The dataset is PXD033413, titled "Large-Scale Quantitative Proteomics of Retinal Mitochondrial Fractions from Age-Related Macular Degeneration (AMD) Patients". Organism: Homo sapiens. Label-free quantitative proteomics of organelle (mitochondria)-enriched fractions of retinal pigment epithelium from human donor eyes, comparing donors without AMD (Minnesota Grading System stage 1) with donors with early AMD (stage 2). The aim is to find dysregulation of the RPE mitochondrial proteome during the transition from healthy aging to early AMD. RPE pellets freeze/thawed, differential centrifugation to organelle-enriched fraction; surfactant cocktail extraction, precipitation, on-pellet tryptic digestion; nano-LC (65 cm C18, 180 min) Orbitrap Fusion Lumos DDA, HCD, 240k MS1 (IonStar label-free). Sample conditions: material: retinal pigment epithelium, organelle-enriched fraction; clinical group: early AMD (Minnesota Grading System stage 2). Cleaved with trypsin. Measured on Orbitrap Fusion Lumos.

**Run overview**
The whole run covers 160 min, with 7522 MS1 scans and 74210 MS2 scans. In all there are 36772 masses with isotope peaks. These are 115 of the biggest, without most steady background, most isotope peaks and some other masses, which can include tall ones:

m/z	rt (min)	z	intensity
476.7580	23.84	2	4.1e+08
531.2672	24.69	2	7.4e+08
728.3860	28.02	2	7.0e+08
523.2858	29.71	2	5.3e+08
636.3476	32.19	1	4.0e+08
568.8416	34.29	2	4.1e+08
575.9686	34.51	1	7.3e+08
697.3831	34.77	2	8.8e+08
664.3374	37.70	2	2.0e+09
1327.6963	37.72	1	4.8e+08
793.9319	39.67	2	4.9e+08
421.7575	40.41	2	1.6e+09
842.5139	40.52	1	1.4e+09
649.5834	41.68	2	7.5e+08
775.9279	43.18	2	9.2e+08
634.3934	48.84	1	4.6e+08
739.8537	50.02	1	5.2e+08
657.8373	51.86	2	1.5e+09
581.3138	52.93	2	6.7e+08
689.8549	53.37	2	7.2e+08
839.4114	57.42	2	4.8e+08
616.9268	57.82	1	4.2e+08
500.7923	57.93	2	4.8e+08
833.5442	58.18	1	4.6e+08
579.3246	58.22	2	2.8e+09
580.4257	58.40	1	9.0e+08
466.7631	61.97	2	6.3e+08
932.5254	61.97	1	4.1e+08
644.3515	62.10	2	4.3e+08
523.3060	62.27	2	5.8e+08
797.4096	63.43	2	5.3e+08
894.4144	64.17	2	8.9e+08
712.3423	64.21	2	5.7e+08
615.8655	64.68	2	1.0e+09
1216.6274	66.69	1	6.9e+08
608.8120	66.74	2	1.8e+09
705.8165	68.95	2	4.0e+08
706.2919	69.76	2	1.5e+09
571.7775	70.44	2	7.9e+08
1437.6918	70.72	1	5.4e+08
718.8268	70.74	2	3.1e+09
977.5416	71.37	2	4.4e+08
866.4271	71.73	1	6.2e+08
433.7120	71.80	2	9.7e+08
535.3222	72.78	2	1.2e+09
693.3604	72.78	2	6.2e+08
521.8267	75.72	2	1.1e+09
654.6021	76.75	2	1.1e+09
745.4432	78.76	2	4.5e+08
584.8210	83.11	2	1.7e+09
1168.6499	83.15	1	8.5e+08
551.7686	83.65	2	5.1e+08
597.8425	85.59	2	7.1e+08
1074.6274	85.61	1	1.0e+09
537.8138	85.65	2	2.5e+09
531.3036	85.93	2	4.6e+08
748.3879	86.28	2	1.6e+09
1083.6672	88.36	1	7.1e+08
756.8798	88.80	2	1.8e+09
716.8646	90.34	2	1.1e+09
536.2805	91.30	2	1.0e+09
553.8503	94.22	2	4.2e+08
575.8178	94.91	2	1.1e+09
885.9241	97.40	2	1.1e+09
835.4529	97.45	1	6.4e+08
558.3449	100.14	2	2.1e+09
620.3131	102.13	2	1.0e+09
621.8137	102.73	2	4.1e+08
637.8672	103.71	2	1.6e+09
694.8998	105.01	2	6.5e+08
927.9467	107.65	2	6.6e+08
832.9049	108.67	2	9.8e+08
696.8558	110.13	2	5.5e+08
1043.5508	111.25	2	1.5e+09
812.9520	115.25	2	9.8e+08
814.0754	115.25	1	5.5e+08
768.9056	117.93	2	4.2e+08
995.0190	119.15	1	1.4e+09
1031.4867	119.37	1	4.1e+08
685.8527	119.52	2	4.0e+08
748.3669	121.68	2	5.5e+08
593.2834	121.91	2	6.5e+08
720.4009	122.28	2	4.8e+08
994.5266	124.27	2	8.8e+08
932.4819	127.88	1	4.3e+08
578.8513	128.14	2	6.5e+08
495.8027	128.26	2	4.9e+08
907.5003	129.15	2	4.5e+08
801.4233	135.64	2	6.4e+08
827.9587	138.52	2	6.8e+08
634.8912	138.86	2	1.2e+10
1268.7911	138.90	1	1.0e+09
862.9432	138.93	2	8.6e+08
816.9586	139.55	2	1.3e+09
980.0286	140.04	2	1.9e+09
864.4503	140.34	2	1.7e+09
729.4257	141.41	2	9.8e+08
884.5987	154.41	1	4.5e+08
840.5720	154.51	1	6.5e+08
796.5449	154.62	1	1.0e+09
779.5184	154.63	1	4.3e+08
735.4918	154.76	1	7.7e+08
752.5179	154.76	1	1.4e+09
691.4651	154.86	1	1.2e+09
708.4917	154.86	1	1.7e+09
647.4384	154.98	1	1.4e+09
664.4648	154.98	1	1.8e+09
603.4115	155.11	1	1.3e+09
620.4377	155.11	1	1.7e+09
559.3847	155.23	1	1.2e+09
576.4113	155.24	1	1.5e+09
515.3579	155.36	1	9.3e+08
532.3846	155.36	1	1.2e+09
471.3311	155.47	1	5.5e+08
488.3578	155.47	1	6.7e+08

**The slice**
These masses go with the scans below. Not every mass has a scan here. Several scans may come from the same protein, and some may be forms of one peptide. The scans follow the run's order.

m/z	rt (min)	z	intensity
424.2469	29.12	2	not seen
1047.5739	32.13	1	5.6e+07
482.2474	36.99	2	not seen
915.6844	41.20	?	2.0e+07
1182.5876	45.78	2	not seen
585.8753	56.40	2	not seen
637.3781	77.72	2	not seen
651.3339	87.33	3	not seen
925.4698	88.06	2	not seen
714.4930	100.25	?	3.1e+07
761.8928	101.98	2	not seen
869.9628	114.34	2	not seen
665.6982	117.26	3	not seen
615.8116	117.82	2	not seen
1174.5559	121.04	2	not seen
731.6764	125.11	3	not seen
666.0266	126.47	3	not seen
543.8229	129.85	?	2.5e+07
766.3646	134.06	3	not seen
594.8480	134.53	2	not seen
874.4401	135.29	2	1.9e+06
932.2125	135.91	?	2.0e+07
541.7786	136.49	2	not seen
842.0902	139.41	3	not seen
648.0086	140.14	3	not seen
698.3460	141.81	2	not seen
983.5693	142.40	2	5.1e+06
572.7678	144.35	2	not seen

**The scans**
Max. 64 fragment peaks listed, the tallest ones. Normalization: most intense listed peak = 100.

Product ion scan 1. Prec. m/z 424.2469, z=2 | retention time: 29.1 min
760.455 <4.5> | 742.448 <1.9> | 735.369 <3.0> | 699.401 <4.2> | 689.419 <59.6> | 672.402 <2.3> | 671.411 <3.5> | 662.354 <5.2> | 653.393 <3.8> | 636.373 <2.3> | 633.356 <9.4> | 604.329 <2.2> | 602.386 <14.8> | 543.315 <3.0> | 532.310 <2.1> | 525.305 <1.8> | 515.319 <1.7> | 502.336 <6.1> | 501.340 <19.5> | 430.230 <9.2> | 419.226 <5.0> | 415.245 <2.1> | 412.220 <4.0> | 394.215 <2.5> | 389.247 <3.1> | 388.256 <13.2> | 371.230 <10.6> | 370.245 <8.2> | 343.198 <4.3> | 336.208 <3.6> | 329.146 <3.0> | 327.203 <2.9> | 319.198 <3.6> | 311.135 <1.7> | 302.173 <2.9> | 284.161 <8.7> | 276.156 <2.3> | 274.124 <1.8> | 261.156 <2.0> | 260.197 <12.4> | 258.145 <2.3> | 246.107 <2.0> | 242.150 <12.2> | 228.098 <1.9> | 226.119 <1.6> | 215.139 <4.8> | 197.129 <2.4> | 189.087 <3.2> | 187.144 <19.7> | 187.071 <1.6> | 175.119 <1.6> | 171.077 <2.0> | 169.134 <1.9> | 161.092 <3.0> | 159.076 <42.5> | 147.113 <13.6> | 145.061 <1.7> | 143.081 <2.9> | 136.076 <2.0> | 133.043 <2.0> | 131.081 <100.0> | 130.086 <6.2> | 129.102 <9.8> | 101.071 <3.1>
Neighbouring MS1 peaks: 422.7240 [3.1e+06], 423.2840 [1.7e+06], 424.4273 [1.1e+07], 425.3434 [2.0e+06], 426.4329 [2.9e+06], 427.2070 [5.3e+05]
Peptide call: SASTIQLK
Reliability: 99%
Source protein: Zinc transporter ZIP12 (SLC39A12, Q504Y0)
Labelled peaks: a_2 (131.08) | y_6 (689.42) | b_2 (159.08) | TI-CO internal (187.14) | y_4 (501.34) | y_5 (602.39) | y_1 (147.11) | y_3 (388.26) | y_2 (260.20) | IQ internal (242.15) | y_3-NH3 (371.23) | y_1-H2O (129.10) | STIQ internal (430.23) | STI-H2O internal (284.16) | y_3-H2O (370.25) | y_1-NH3 (130.09) | TI internal (215.14) | y_7 (760.46) | TIQ internal (343.20) | y_6-H2O²⁺ (336.21) | y_6-H2O (671.41) | ST internal (189.09) | imm(Q) (101.07) | ST-CO internal (161.09) | b_4-H2O (329.15) | STI internal (302.17) | TI-H2O internal (197.13) | prec-H2O²⁺ (415.25) | b_3 (246.11) | ST-H2O internal (171.08) | y_7-H2O (742.45) | b_3-H2O (228.10)

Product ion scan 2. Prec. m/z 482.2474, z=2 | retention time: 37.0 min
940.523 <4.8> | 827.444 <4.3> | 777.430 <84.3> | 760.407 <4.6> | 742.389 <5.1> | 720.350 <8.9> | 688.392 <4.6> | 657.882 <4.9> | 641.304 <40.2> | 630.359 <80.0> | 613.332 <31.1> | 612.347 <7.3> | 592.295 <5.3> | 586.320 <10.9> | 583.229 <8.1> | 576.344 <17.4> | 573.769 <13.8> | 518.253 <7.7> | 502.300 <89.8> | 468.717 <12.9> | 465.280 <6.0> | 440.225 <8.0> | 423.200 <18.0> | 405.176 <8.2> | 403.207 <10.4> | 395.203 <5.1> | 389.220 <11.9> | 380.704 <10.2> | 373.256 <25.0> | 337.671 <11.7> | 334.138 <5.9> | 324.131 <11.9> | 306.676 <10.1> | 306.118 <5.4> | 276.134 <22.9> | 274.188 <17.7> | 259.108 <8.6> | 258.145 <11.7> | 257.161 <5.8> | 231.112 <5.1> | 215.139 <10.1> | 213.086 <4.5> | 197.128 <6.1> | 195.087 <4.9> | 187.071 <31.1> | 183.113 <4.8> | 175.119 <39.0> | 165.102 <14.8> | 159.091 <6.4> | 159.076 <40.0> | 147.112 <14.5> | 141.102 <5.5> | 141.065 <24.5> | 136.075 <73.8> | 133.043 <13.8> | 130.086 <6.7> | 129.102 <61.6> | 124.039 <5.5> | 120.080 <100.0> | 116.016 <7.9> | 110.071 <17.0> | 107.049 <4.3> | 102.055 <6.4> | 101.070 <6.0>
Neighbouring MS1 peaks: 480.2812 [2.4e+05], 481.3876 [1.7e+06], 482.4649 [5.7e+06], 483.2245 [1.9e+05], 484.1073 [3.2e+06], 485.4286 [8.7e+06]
Peptide call: GEFQEVVR
Reliability: 99%
Source protein: Transducin beta-like protein 2 (TBL2, Q9Y4P3) (or a close relative)
Labelled peaks: imm(F) (120.08) | y_4 (502.30) | y_6 (777.43) | y_5 (630.36) | a_2 (159.08) | y_1 (175.12) | y_5-NH3 (613.33) | b_2 (187.07) | y_3 (373.26) | FQ internal (276.13) | y_2 (274.19) | y_6²⁺ (389.22) | y_6-NH3²⁺ (380.70) | y_5-H2O²⁺ (306.68) | EFQ internal (405.18) | y_5-H2O (612.35) | imm(E) (102.06) | imm(Q) (101.07) | b_3 (334.14) | y_2-NH3 (257.16) | y_6-NH3 (760.41)

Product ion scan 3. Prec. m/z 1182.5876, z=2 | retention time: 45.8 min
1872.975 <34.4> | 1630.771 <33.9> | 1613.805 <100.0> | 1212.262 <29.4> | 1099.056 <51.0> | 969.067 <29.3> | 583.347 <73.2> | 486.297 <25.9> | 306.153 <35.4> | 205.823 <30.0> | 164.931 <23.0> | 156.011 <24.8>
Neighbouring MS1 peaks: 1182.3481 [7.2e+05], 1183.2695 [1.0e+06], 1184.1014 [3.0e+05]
Peptide call: APHWTSAPLTEASAHSHPPEIK
Reliability: 60%
Other possibilities: anything else (prob. 40%)
Source protein: Microtubule-associated protein 2 (MAP2, P11137), if the peptide is right
Labelled peaks: y_15 (1613.81) | y_5 (583.35) | b_3 (306.15) | y_18 (1872.98) | y_4 (486.30)

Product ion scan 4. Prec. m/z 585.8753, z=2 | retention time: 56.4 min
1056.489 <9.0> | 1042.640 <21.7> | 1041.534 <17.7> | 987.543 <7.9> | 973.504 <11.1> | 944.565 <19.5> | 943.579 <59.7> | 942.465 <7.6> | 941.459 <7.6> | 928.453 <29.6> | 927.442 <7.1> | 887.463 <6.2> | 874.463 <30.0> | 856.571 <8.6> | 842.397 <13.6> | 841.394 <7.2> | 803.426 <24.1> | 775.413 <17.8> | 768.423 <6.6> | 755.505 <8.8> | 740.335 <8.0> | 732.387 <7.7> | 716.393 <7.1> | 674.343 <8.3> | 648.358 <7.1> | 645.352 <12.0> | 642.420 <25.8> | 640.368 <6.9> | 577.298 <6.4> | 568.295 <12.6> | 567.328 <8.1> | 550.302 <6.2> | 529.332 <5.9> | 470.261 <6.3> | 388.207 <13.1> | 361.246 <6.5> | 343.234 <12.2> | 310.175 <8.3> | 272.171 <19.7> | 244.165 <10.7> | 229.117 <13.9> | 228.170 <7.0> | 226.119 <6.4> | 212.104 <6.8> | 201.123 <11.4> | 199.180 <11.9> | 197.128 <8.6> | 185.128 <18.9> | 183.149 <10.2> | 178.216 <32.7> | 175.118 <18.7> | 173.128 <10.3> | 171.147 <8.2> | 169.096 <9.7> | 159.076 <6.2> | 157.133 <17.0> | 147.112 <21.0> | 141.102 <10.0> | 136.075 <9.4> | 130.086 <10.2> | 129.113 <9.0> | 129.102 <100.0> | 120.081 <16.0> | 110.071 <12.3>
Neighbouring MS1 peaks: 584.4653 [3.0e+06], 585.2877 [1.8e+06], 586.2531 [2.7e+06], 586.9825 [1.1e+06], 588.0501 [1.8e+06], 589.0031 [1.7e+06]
Peptide call: KVSTLPAITLK
Reliability: 99%
Source protein: Cathepsin D (CTSD, P07339)
Labelled peaks: y_1-H2O (129.10) | y_9 (943.58) | y_6 (642.42) | y_10 (1042.64) | y_1 (147.11) | y_3-H2O (343.23) | y_1-NH3 (130.09) | y_7 (755.51) | b_2 (228.17) | y_3 (361.25) | b_5 (529.33)

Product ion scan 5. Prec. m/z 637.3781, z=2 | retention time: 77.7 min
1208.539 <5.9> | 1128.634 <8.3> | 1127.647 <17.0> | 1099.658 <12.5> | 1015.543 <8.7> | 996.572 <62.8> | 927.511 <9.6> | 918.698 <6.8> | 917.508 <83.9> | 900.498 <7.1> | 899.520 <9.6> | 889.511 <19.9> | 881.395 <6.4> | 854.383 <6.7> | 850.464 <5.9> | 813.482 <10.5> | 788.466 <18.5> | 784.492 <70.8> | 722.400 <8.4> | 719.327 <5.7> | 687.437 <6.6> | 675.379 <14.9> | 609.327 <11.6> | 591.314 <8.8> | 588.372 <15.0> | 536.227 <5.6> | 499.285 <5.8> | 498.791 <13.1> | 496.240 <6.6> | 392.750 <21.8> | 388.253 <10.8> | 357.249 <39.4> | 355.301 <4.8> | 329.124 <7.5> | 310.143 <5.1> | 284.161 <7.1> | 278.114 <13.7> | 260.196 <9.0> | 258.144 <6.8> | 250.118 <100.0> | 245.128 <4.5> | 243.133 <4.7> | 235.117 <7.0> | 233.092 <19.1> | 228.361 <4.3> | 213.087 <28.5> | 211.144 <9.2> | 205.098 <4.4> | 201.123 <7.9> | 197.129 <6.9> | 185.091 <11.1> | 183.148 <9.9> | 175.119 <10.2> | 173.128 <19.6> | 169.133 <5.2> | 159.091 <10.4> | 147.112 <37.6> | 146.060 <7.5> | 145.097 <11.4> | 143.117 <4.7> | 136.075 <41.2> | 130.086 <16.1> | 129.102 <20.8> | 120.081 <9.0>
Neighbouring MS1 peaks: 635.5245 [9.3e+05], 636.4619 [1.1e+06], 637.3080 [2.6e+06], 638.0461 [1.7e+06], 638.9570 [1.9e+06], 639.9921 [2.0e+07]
Peptide call: RLEIYLEPLK
Reliability: 99%
Source protein: Protrudin (ZFYVE27, Q5T4F4)
Labelled peaks: b_7 (917.51) | imm(Y) (136.08) | y_3 (357.25) | y_1 (147.11) | y_1-H2O (129.10) | a_7 (889.51) | b_6 (788.47) | b_9 (1127.65) | y_1-NH3 (130.09) | b_5 (675.38) | y_2 (260.20)

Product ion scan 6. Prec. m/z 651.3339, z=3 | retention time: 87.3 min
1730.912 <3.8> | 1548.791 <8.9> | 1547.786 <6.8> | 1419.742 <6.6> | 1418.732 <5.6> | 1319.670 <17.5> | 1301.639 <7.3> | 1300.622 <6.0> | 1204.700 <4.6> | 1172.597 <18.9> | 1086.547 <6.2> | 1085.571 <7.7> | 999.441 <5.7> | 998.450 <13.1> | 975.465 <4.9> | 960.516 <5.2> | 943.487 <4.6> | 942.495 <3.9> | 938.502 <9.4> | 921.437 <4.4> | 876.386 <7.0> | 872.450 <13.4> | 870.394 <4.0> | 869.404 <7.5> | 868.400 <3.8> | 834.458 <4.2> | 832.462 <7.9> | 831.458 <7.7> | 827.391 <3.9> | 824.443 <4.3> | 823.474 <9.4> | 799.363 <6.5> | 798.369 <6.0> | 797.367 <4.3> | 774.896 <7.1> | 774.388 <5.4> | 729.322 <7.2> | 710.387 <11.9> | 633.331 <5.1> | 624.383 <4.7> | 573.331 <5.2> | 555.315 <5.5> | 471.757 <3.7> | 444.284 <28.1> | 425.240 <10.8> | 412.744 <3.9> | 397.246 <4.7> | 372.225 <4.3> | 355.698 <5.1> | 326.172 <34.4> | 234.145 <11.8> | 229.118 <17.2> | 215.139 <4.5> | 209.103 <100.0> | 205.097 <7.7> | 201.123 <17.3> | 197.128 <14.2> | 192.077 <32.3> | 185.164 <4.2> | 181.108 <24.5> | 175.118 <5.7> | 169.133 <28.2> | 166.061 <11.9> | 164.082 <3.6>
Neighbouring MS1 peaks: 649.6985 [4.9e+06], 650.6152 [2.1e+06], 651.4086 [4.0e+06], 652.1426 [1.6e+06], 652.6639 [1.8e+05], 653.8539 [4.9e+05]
Peptide call: AHPVEVFSFDLHEPLSK
Reliability: 99%
Source protein: Endosomal/lysosomal proton channel TMEM175 (TMEM175, Q9BSA9)
Labelled peaks: b_2 (209.10) | PVE internal (326.17) | PV-CO internal (169.13) | y_4 (444.28) | a_2 (181.11) | y_10 (1172.60) | y_11 (1319.67) | LS internal (201.12) | VE internal (229.12) | PV internal (197.13) | y_15²⁺ (872.45) | y_6 (710.39) | y_2 (234.15) | PVEV internal (425.24) | y_8 (938.50) | y_7 (823.47) | y_13 iso1 (1548.79) | y_9 (1085.57) | y_11-H2O (1301.64) | y_13²⁺ iso1 (774.90) | y_13 (1547.79) | y_12 iso1 (1419.74) | y_12 (1418.73) | y_5-H2O (555.32) | y_13²⁺ (774.39) | y_5 (573.33) | y_6²⁺ (355.70) | b_6 (633.33)

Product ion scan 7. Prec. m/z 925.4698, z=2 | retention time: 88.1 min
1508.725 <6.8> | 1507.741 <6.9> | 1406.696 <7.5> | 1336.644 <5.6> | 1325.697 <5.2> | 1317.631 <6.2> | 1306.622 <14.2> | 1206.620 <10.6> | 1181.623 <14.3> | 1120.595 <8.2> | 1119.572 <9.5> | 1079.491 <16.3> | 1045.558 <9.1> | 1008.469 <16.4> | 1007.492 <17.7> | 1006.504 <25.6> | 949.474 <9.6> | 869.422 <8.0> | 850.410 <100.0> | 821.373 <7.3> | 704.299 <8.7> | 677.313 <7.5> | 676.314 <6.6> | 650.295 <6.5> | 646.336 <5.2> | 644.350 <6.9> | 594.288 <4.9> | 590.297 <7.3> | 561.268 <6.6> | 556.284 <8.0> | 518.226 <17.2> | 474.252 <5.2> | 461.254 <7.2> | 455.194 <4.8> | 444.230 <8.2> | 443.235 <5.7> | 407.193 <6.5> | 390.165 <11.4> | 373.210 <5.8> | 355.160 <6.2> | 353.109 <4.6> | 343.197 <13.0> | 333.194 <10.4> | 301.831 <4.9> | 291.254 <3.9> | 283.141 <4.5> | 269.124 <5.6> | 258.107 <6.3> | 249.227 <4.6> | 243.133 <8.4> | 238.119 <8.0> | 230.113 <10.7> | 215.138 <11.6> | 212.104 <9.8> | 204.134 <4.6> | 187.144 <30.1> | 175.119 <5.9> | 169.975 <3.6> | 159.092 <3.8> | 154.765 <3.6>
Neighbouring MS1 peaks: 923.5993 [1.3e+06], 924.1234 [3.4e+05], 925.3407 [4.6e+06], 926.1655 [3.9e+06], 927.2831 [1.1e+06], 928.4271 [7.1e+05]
Peptide call: TIQTAESLGVPYEQWK
Reliability: 99%
Source protein: 6-phosphofructo-2-kinase/fructose-2,6-bisphosphatase 2 (PFKFB2, O60825)
Labelled peaks: y_6 (850.41) | a_2 (187.14) | y_8 (1006.50) | PYEQ internal (518.23) | b_3 (343.20) | b_2 (215.14) | PYE internal (390.17) | QT internal (230.11) | y_10 (1206.62) | y_2 (333.19) | QT-H2O internal (212.10) | y_7 (949.47) | y_9 (1119.57) | PYEQW internal (704.30) | y_3-NH3 (444.23) | y_12 (1406.70) | y_4 (590.30) | y_3 (461.25) | y_13 (1507.74) | EQ internal (258.11) | y_11-H2O (1317.63) | imm(W) (159.09)

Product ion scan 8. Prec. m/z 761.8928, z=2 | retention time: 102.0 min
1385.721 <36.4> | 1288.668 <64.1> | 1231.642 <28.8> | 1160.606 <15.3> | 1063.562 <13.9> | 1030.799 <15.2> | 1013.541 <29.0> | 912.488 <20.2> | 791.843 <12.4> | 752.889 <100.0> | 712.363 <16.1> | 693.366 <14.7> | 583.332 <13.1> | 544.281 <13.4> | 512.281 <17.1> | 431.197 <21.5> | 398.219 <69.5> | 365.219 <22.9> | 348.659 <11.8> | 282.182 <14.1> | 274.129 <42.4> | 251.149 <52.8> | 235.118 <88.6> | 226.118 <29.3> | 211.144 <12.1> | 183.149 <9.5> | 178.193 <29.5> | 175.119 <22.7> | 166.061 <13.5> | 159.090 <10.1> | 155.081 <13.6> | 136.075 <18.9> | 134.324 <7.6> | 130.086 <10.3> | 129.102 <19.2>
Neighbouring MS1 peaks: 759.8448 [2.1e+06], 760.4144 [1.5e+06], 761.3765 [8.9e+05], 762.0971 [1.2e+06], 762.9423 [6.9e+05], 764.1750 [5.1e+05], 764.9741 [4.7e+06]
Peptide call: HPGAFTSILNFYR
Reliability: 99%
Source protein: Potassium voltage-gated channel subfamily B member 1 (KCNB1, Q14721) (or a close relative)
Labelled peaks: prec-H2O²⁺ (752.89) | b_2 (235.12) | y_11 (1288.67) | b_3-H2O (274.13) | y_12 (1385.72) | PGA internal (226.12) | y_8 (1013.54) | y_10 (1231.64) | y_1 (175.12) | y_7 (912.49) | imm(Y) (136.08) | y_9 (1160.61) | y_12²⁺ (693.37) | PG internal (155.08)

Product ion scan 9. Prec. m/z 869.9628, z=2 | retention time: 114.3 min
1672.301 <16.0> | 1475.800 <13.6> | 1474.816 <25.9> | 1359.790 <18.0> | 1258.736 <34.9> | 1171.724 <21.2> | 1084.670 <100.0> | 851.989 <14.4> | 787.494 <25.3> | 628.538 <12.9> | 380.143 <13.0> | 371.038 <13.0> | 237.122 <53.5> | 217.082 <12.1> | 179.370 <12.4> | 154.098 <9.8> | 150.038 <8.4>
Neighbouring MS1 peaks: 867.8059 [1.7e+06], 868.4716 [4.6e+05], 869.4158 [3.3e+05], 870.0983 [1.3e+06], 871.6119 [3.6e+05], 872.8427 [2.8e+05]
Peptide call: TYDTSSPSILTLTAIR
Reliability: 90%
Source protein: BOS complex subunit NOMO2 (NOMO2, Q5JPE7) (or a close relative)
Labelled peaks: y_10 (1084.67) | a_2 (237.12) | y_12 (1258.74) | y_14 (1474.82) | y_7 (787.49) | y_11 (1171.72) | y_13 (1359.79) | b_3 (380.14) | DT internal (217.08)

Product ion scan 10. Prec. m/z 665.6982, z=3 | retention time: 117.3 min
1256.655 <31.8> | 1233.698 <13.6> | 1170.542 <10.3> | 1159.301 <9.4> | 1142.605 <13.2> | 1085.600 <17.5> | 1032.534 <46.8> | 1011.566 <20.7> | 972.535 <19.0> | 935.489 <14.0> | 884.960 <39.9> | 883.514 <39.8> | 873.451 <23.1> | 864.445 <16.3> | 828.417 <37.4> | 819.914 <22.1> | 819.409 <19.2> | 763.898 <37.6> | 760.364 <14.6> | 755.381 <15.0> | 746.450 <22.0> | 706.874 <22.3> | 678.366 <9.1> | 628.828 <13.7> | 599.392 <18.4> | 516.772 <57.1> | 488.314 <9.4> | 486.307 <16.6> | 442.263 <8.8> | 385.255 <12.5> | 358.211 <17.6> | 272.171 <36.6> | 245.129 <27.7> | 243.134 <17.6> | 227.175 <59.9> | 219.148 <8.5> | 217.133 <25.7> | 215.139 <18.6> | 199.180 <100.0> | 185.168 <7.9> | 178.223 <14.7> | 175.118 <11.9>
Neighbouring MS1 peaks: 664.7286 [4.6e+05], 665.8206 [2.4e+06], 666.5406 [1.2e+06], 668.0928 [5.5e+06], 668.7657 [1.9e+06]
Peptide call: LLIENGVNMQHFLTIPR
Reliability: 99%
Source protein: Transient receptor potential cation channel subfamily M member 1 (TRPM1, Q7Z4N2)
Labelled peaks: a_2 (199.18) | b_2 (227.18) | y_15²⁺ (884.96) | y_7 (883.51) | y_13²⁺ (763.90) | y_14²⁺ (828.42) | y_2 (272.17) | y_10 (1256.66) | y_12²⁺ (706.87) | y_14-NH3²⁺ (819.91) | y_6 (746.45) | y_8 (1011.57) | y_14-H2O²⁺ (819.41) | LT internal (215.14) | y_5 (599.39) | IE internal (243.13) | y_4 (486.31) | y_13-NH3²⁺ (755.38) | y_10²⁺ (628.83) | y_9 (1142.61) | y_3 (385.26) | y_1 (175.12) | y_11²⁺ (678.37) | y_7²⁺ (442.26)

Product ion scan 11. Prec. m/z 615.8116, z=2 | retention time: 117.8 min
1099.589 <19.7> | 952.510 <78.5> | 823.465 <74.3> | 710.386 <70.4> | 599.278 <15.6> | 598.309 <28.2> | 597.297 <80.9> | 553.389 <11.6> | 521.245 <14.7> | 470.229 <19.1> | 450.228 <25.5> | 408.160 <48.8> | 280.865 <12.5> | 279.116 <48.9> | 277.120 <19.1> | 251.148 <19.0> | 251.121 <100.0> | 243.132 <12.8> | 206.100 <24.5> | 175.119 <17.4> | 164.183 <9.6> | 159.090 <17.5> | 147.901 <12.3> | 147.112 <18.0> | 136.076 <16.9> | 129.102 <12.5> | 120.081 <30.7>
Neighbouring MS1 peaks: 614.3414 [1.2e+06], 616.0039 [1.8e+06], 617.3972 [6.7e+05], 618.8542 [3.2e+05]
Peptide call: MFELLFTSSR
Reliability: 99%
Source protein: Protein Aster-C (GRAMD1C, Q8IYS0)
Labelled peaks: a_2 (251.12) | y_5 (597.30) | y_8 (952.51) | y_7 (823.47) | y_6 (710.39) | b_2 (279.12) | b_3 (408.16) | imm(F) (120.08) | y_4 (450.23) | y_9 (1099.59) | FE internal (277.12) | y_1 (175.12) | b_4 (521.25) | EL internal (243.13)

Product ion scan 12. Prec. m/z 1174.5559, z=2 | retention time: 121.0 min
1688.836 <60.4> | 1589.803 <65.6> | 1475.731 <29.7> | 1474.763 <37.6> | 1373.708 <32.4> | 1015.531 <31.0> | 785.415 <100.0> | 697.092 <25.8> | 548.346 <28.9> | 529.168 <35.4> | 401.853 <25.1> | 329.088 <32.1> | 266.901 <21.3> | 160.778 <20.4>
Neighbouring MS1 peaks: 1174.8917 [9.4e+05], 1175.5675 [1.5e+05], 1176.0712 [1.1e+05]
Peptide call: no peptide assigned

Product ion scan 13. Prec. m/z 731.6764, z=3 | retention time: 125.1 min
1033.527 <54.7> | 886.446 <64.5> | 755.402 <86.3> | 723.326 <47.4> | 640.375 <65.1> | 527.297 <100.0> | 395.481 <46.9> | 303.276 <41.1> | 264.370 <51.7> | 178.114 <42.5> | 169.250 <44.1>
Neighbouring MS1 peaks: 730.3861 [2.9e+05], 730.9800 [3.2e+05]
Peptide call: SPYSPAEEDALFMDLPTGPR
Reliability: 90%
Source protein: Pleckstrin homology domain-containing family A member 7 (PLEKHA7, Q6IQ23)
Labelled peaks: y_5 (527.30) | y_7 (755.40) | y_6 (640.38) | y_8 (886.45) | y_9 (1033.53)

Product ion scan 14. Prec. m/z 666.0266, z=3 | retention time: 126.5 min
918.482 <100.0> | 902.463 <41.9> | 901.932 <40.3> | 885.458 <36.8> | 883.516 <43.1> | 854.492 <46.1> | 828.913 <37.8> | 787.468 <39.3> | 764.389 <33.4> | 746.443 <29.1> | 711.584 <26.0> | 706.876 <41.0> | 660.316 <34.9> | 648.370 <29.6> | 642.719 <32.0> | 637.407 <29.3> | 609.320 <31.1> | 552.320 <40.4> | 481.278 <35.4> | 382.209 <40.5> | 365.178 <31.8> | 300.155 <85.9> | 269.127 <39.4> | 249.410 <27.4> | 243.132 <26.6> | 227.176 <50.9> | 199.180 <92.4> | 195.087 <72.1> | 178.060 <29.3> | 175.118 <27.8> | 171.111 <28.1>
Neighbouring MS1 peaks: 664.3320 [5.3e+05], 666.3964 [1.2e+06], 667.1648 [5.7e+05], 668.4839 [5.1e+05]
Relative to scan 10, the neutral mass is about 0.99 Da heavier. Shared peaks include scan 10's b_2, y_1, y_7 and y_12²⁺. Moved by the same mass, divided by the ion's charge: scan 10's y_13²⁺ to 764.39, y_14²⁺ to 828.91, y_15²⁺ to 885.46.
Peptide call: LLIEN[Deamidated]GVNMQHFLTIPR
Reliability: 90%
Source protein: Transient receptor potential cation channel subfamily M member 1 (TRPM1, Q7Z4N2)
Labelled peaks: a_2 (199.18) | b_2 (227.18) | y_7 (883.52) | y_12²⁺ (706.88) | y_14²⁺ (828.91) | y_15²⁺ (885.46) | y_13²⁺ (764.39) | y_1 (175.12)

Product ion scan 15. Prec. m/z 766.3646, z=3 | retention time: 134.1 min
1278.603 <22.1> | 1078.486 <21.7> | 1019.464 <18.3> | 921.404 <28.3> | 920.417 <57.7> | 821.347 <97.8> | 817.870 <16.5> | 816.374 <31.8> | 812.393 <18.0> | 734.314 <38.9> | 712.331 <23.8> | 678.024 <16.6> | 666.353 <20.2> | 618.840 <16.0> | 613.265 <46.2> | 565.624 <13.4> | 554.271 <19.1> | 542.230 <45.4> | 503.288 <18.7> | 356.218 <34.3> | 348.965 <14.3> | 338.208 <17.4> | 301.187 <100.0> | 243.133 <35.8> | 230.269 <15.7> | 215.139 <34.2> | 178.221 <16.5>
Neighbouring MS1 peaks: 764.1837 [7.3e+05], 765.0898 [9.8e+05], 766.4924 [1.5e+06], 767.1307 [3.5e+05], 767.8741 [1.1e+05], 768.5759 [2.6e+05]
Peptide call: ELLFYPPSMEAVVSGESC[Carbamidomethyl]PGK
Reliability: 90%
Source protein: BOS complex subunit NOMO2 (NOMO2, Q5JPE7) (or a close relative)
Labelled peaks: y_3 (301.19) | y_8 (821.35) | y_9 (920.42) | PPSMEA internal (613.27) | PPSME internal (542.23) | y_7 (734.31) | b_2 (243.13) | b_3 (356.22) | a_2 (215.14) | y_16²⁺ (816.37) | b_11 (1278.60) | b_5 (666.35) | b_4 (503.29) | b_3-H2O (338.21)

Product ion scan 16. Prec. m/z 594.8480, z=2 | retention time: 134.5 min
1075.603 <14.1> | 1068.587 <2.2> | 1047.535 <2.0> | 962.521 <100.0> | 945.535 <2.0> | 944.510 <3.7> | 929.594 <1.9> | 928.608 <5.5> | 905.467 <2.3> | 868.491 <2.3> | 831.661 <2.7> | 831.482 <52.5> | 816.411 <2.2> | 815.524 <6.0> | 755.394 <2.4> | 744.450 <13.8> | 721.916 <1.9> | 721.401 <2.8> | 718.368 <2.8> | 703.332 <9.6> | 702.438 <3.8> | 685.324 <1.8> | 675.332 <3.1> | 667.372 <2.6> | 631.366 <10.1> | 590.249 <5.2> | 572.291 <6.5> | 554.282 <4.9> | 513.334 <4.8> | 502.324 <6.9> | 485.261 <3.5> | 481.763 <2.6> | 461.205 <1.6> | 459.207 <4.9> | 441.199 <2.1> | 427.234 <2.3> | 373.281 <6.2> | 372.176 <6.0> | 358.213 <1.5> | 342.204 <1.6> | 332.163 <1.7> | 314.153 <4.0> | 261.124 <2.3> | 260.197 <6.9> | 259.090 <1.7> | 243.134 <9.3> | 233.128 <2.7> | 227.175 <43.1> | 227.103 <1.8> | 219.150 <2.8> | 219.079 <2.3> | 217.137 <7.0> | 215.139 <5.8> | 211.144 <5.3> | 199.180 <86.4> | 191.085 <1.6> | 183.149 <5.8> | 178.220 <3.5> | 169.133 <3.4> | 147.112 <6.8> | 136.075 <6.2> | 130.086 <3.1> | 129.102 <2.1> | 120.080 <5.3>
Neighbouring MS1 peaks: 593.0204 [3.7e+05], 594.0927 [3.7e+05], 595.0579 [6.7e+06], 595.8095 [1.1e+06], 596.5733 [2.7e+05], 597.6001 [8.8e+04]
Peptide call: LLMSLEELIK
Reliability: 99%
Source protein: Utrophin (UTRN, P46939)
Labelled peaks: y_8 (962.52) | a_2 (199.18) | y_7 (831.48) | b_2 (227.18) | y_9 (1075.60) | y_6 (744.45) | y_5 (631.37) | LE internal (243.13) | y_4 (502.32) | y_2 (260.20) | y_1 (147.11) | y_3 (373.28) | LEE internal (372.18) | LE-CO internal (215.14) | SLEE internal (459.21) | LMS-H2O internal (314.15) | y_8-H2O (944.51) | LEEL internal (485.26) | y_1-NH3 (130.09) | y_8²⁺ (481.76) | b_4-H2O (427.23) | MS internal (219.08) | b_7 (816.41) | y_1-H2O (129.10) | LMS internal (332.16) | EE internal (259.09) | MSLE internal (461.21) | MS-CO internal (191.09) | b_3 (358.21)

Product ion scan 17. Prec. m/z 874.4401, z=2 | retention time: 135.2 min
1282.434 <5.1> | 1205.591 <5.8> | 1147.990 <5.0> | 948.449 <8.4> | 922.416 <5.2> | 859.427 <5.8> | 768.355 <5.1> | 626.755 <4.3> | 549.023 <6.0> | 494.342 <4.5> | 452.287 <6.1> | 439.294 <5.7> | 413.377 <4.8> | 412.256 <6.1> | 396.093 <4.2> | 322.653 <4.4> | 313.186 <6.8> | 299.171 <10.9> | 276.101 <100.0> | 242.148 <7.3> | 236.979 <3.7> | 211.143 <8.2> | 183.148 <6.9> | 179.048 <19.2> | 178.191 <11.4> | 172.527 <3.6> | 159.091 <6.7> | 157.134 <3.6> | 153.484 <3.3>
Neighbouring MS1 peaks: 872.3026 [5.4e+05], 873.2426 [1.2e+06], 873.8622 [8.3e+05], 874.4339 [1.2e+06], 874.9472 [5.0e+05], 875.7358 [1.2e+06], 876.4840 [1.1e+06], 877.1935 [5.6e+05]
Peptide call: AIGAVPLIQGEYM[Oxidation]IPC[Carbamidomethyl]
Reliability: 85%
Other possibilities: AIGAVP[Oxidation]LIQGEYMIPC[Carbamidomethyl] (prob. 5%)
The fragments leave the site open.
Source protein: Cathepsin D (CTSD, P07339)
Labelled peaks (best match): y_2 (276.10) | y_1 (179.05) | IQG internal (299.17) | PL internal (211.14) | b_3 (242.15) | PL-CO internal (183.15) | b_4 (313.19) | PLIQ internal (452.29) | b_5 (412.26) | a_2 (157.13)

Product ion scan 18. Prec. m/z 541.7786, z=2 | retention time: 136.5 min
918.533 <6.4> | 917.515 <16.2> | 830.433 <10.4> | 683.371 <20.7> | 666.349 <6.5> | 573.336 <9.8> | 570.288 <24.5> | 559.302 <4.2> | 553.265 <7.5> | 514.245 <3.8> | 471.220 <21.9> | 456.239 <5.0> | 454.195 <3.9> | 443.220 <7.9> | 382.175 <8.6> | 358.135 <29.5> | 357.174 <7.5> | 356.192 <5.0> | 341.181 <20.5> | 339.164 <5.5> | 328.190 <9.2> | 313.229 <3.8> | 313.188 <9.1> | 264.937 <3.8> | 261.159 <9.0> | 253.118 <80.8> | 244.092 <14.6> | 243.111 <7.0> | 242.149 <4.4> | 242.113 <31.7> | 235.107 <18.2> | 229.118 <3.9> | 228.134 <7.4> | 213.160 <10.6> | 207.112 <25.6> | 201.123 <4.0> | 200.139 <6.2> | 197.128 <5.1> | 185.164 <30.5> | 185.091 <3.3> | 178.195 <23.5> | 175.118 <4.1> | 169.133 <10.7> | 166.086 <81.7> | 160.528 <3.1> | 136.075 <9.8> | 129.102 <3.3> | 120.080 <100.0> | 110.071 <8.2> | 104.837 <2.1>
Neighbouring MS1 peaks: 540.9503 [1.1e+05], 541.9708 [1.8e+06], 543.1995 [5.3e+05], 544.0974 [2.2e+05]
Peptide call: LVDQNIFSF
Reliability: 99%
Source protein: Cathepsin D (CTSD, P07339)
Labelled peaks: imm(F) (120.08) | y_1 (166.09) | y_2 (253.12) | a_2 (185.16) | DQN internal (358.14) | b_5 (570.29) | DQNI internal (471.22) | b_6 (683.37) | y_2-H2O (235.11) | DQ internal (244.09) | b_2 (213.16) | b_7 (830.43) | b_3 (328.19) | IF internal (261.16) | y_3-H2O (382.18) | b_5-NH3 (553.27) | NI internal (228.13) | b_6-NH3 (666.35) | NI-CO internal (200.14) | QNI internal (356.19) | b_4 (456.24)

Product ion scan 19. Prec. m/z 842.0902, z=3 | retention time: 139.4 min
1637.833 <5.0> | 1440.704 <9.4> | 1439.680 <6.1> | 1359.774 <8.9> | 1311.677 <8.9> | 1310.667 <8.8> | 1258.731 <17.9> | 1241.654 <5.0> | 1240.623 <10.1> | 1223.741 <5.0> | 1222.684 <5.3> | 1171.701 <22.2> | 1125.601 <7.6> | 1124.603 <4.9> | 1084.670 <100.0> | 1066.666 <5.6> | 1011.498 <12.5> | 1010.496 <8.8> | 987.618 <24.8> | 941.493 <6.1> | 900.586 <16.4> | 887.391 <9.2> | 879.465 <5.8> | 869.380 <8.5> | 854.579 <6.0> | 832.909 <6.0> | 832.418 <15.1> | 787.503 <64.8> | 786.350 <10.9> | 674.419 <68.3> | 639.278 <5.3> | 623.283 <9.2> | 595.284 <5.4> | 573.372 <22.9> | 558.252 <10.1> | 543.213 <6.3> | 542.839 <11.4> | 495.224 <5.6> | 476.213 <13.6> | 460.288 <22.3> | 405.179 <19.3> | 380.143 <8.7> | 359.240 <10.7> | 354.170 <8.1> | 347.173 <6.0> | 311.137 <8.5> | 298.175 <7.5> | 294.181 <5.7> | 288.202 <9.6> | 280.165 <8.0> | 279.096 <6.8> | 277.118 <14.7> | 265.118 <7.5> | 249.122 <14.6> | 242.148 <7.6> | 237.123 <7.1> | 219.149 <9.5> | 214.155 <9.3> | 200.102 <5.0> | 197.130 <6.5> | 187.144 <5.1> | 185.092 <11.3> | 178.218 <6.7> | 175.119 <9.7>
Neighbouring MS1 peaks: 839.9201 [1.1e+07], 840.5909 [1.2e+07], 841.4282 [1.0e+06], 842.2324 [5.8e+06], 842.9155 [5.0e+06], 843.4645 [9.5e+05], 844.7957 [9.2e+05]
Compared with scan 9, this peptide measures about 785.34 Da heavier. Shared peaks include scan 9's y_7, y_10, y_11, y_12 and y_13.
Peptide call: FEQAFYTYDTSSPSILTLTAIR
Reliability: 99%
Source protein: BOS complex subunit NOMO2 (NOMO2, Q5JPE7) (or a close relative)
Labelled peaks: y_10 (1084.67) | y_6 (674.42) | y_7 (787.50) | y_9 (987.62) | y_5 (573.37) | y_4 (460.29) | y_11 (1171.70) | b_3 (405.18) | y_12 (1258.73) | y_8 (900.59) | b_2 (277.12) | a_2 (249.12) | b_4 (476.21) | y_10²⁺ (542.84) | SP internal (185.09) | b_6 (786.35) | y_3 (359.24) | y_1 (175.12) | y_2 (288.20) | b_5 (623.28) | b_7 (887.39) | y_13 (1359.77) | TYD internal (380.14) | FY internal (311.14) | b_7-H2O (869.38) | PSI-H2O internal (280.17) | PSI internal (298.18) | YT internal (265.12) | YT-CO internal (237.12) | YD internal (279.10) | QAF internal (347.17) | y_10-H2O (1066.67) | a_5 (595.28) | QA internal (200.10)

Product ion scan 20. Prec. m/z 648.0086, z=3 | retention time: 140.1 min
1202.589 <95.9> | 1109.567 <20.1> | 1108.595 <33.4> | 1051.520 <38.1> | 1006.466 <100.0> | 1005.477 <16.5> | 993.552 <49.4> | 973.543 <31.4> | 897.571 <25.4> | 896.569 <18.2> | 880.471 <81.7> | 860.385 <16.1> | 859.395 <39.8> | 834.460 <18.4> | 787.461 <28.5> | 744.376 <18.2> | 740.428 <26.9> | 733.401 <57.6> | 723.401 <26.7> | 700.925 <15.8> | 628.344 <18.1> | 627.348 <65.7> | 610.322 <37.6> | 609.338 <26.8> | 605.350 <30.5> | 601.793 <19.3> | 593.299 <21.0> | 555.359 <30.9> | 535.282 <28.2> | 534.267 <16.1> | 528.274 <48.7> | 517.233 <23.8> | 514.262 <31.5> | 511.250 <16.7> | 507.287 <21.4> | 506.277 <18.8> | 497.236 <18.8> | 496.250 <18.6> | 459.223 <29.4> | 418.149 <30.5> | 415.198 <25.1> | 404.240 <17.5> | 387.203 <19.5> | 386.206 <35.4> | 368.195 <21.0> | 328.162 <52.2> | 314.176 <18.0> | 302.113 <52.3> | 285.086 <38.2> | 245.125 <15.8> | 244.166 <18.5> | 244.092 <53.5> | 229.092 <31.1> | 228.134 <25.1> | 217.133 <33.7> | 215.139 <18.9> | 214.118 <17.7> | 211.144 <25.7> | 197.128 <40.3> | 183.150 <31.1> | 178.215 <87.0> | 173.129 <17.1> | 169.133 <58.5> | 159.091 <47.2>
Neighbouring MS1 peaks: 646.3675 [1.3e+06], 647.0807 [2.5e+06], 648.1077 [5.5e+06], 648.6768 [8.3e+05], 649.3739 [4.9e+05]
Peptide call: ISVNNVLPVFDN[Ammonia-loss]LMQQK
Reliability: 15%
Other possibilities: ISVNNVLPVFDNLMQ[Ammonia-loss]QK (prob. 10%); ISVNNVLPVFDNLMQQ[Ammonia-loss]K (prob. 10%); anything else (prob. 65%)
The fragments leave the site open.
Source protein: Cathepsin D (CTSD, P07339), if the peptide is right
Labelled peaks (best match): y_8 (1006.47) | y_10 (1202.59) | b_6 (627.35) | VNN internal (328.16) | b_5 (528.27) | y_7 (859.40) | b_6-NH3 (610.32) | y_3-NH3 (386.21) | PVFD internal (459.22) | b_7 (740.43) | b_6-H2O (609.34) | b_7-NH3 (723.40) | y_10²⁺ (601.79) | y_6 (744.38) | a_2 (173.13) | b_5-NH3 (511.25) | y_4 (534.27)

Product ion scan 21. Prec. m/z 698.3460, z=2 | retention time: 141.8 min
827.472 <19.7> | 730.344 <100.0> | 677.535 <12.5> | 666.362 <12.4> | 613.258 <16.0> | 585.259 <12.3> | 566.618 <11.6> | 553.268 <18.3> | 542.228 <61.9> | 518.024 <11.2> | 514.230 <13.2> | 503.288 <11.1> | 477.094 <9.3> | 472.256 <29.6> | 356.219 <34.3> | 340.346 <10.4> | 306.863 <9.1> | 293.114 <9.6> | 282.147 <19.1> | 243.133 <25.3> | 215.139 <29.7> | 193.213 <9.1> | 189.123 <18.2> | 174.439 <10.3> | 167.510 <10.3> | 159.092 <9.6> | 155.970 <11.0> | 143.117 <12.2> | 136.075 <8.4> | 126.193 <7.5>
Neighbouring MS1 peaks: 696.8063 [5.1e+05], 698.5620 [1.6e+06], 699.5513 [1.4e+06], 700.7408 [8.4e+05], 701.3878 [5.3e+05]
Relative to scan 15, this peptide measures about 901.39 Da lighter. The peaks in common include scan 15's b_2, b_3, b_4 and b_5.
Peptide call: ELLFYPPSMEAV
Reliability: 80%
Other possibilities: anything else (prob. 20%)
Source protein: BOS complex subunit NOMO2 (NOMO2, Q5JPE7) (or a close relative), if the peptide is right
Labelled peaks: y_7 (730.34) | PPSME internal (542.23) | b_3 (356.22) | a_2 (215.14) | b_2 (243.13) | PPS internal (282.15) | y_2 (189.12) | b_5 (666.36) | b_4 (503.29) | imm(Y) (136.08)

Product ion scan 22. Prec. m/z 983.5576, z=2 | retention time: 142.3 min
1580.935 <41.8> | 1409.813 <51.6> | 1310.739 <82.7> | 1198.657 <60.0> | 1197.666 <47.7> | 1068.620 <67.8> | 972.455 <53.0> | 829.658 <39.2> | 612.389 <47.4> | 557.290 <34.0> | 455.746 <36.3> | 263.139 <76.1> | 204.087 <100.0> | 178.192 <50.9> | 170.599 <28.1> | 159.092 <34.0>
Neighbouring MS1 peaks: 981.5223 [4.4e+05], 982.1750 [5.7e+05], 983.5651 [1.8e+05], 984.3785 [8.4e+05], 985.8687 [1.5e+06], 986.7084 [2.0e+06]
Peptide call: LSWGLVLESLQQPLINR
Reliability: 90%
Source protein: Sorting nexin-19 (SNX19, Q92543)
Labelled peaks: y_11 (1310.74) | y_9 (1068.62) | y_12 (1409.81) | y_10 (1197.67) | y_5 (612.39) | imm(W) (159.09)

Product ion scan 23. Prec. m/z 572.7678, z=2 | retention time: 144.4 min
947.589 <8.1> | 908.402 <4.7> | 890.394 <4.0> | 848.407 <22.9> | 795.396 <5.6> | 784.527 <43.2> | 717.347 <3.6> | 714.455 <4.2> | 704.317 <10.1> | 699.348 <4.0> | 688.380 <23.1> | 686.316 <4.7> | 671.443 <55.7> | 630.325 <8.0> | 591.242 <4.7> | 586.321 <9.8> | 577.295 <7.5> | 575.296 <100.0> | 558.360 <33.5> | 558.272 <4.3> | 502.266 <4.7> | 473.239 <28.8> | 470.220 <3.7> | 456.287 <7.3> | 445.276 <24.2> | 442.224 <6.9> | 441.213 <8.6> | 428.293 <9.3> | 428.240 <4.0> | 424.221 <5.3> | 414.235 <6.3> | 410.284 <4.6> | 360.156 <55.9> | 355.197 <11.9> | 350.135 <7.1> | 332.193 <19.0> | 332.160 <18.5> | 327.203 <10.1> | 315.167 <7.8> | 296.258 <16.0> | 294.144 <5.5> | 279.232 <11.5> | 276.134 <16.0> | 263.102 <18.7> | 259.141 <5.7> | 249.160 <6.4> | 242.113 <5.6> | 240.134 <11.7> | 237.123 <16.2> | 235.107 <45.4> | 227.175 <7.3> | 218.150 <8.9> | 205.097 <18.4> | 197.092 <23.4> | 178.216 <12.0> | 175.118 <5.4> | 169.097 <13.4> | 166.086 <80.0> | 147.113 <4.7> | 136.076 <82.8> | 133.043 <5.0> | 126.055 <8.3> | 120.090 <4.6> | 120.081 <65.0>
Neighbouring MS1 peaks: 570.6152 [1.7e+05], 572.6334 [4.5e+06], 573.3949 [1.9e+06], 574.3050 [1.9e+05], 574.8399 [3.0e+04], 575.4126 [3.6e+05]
Peptide call: DFSPSGIFGAF
Reliability: 99%
Source protein: ATP synthase F(0) complex subunit f, mitochondrial (ATP5MF, P56134)
Labelled peaks: y_1 (166.09) | imm(F) (120.08) | a_2 (235.11) | b_2 (263.10) | FSP internal (332.16) | y_2 (237.12) | y_3-H2O (276.13) | PSGI internal (355.20) | b_7 (704.32) | y_4 (441.21) | b_3 (350.14) | PSG internal (242.11) | y_8 (795.40) | y_3 (294.14) | PSGIF internal (502.27) | b_6 (591.24) | b_7-H2O (686.32) | b_9 (908.40) | b_9-H2O (890.39)

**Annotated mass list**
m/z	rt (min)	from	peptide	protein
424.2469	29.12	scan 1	SASTIQLK	SLC39A12
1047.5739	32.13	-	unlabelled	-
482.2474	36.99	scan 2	GEFQEVVR	TBL2 (or a close relative)
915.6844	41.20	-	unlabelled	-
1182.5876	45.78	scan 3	APHWTSAPLTEASAHSHPPEIK (uncertain)	MAP2, if the peptide is right
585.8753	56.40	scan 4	KVSTLPAITLK	CTSD
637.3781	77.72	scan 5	RLEIYLEPLK	ZFYVE27
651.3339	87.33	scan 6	AHPVEVFSFDLHEPLSK	TMEM175
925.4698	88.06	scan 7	TIQTAESLGVPYEQWK	PFKFB2
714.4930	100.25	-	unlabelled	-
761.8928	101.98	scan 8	HPGAFTSILNFYR	KCNB1 (or a close relative)
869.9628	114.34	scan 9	TYDTSSPSILTLTAIR	NOMO2 (or a close relative)
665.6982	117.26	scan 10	LLIENGVNMQHFLTIPR	TRPM1
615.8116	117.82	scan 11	MFELLFTSSR	GRAMD1C
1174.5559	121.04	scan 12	unlabelled	-
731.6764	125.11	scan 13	SPYSPAEEDALFMDLPTGPR	PLEKHA7
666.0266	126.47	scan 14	LLIEN[Deamidated]GVNMQHFLTIPR	TRPM1
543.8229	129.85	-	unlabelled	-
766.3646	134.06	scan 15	ELLFYPPSMEAVVSGESC[Carbamidomethyl]PGK	NOMO2 (or a close relative)
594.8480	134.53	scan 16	LLMSLEELIK	UTRN
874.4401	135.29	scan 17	AIGAVPLIQGEYM[Oxidation]IPC[Carbamidomethyl] (site uncertain)	CTSD
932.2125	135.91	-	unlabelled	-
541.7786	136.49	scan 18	LVDQNIFSF	CTSD
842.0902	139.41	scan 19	FEQAFYTYDTSSPSILTLTAIR	NOMO2 (or a close relative)
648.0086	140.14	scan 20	ISVNNVLPVFDN[Ammonia-loss]LMQQK (only a guess)	CTSD, if the peptide is right
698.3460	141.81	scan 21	ELLFYPPSMEAV (uncertain)	NOMO2 (or a close relative), if the peptide is right
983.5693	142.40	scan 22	LSWGLVLESLQQPLINR	SNX19
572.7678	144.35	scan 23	DFSPSGIFGAF	ATP5MF

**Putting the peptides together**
- Scans 4, 17 and 18: 3 peptides of Cathepsin D (CTSD, P07339). These scans cover residues 223-231, 314-329 and 331-341 of its 412 residues. Scan 20 may belong here too.
- Scans 9, 15 and 19: 3 peptides of BOS complex subunit NOMO2 (NOMO2, Q5JPE7). These scans cover residues 644-665 and 771-791 of its 1267 residues. Each could also come from a close relative. Scan 21 may belong here too.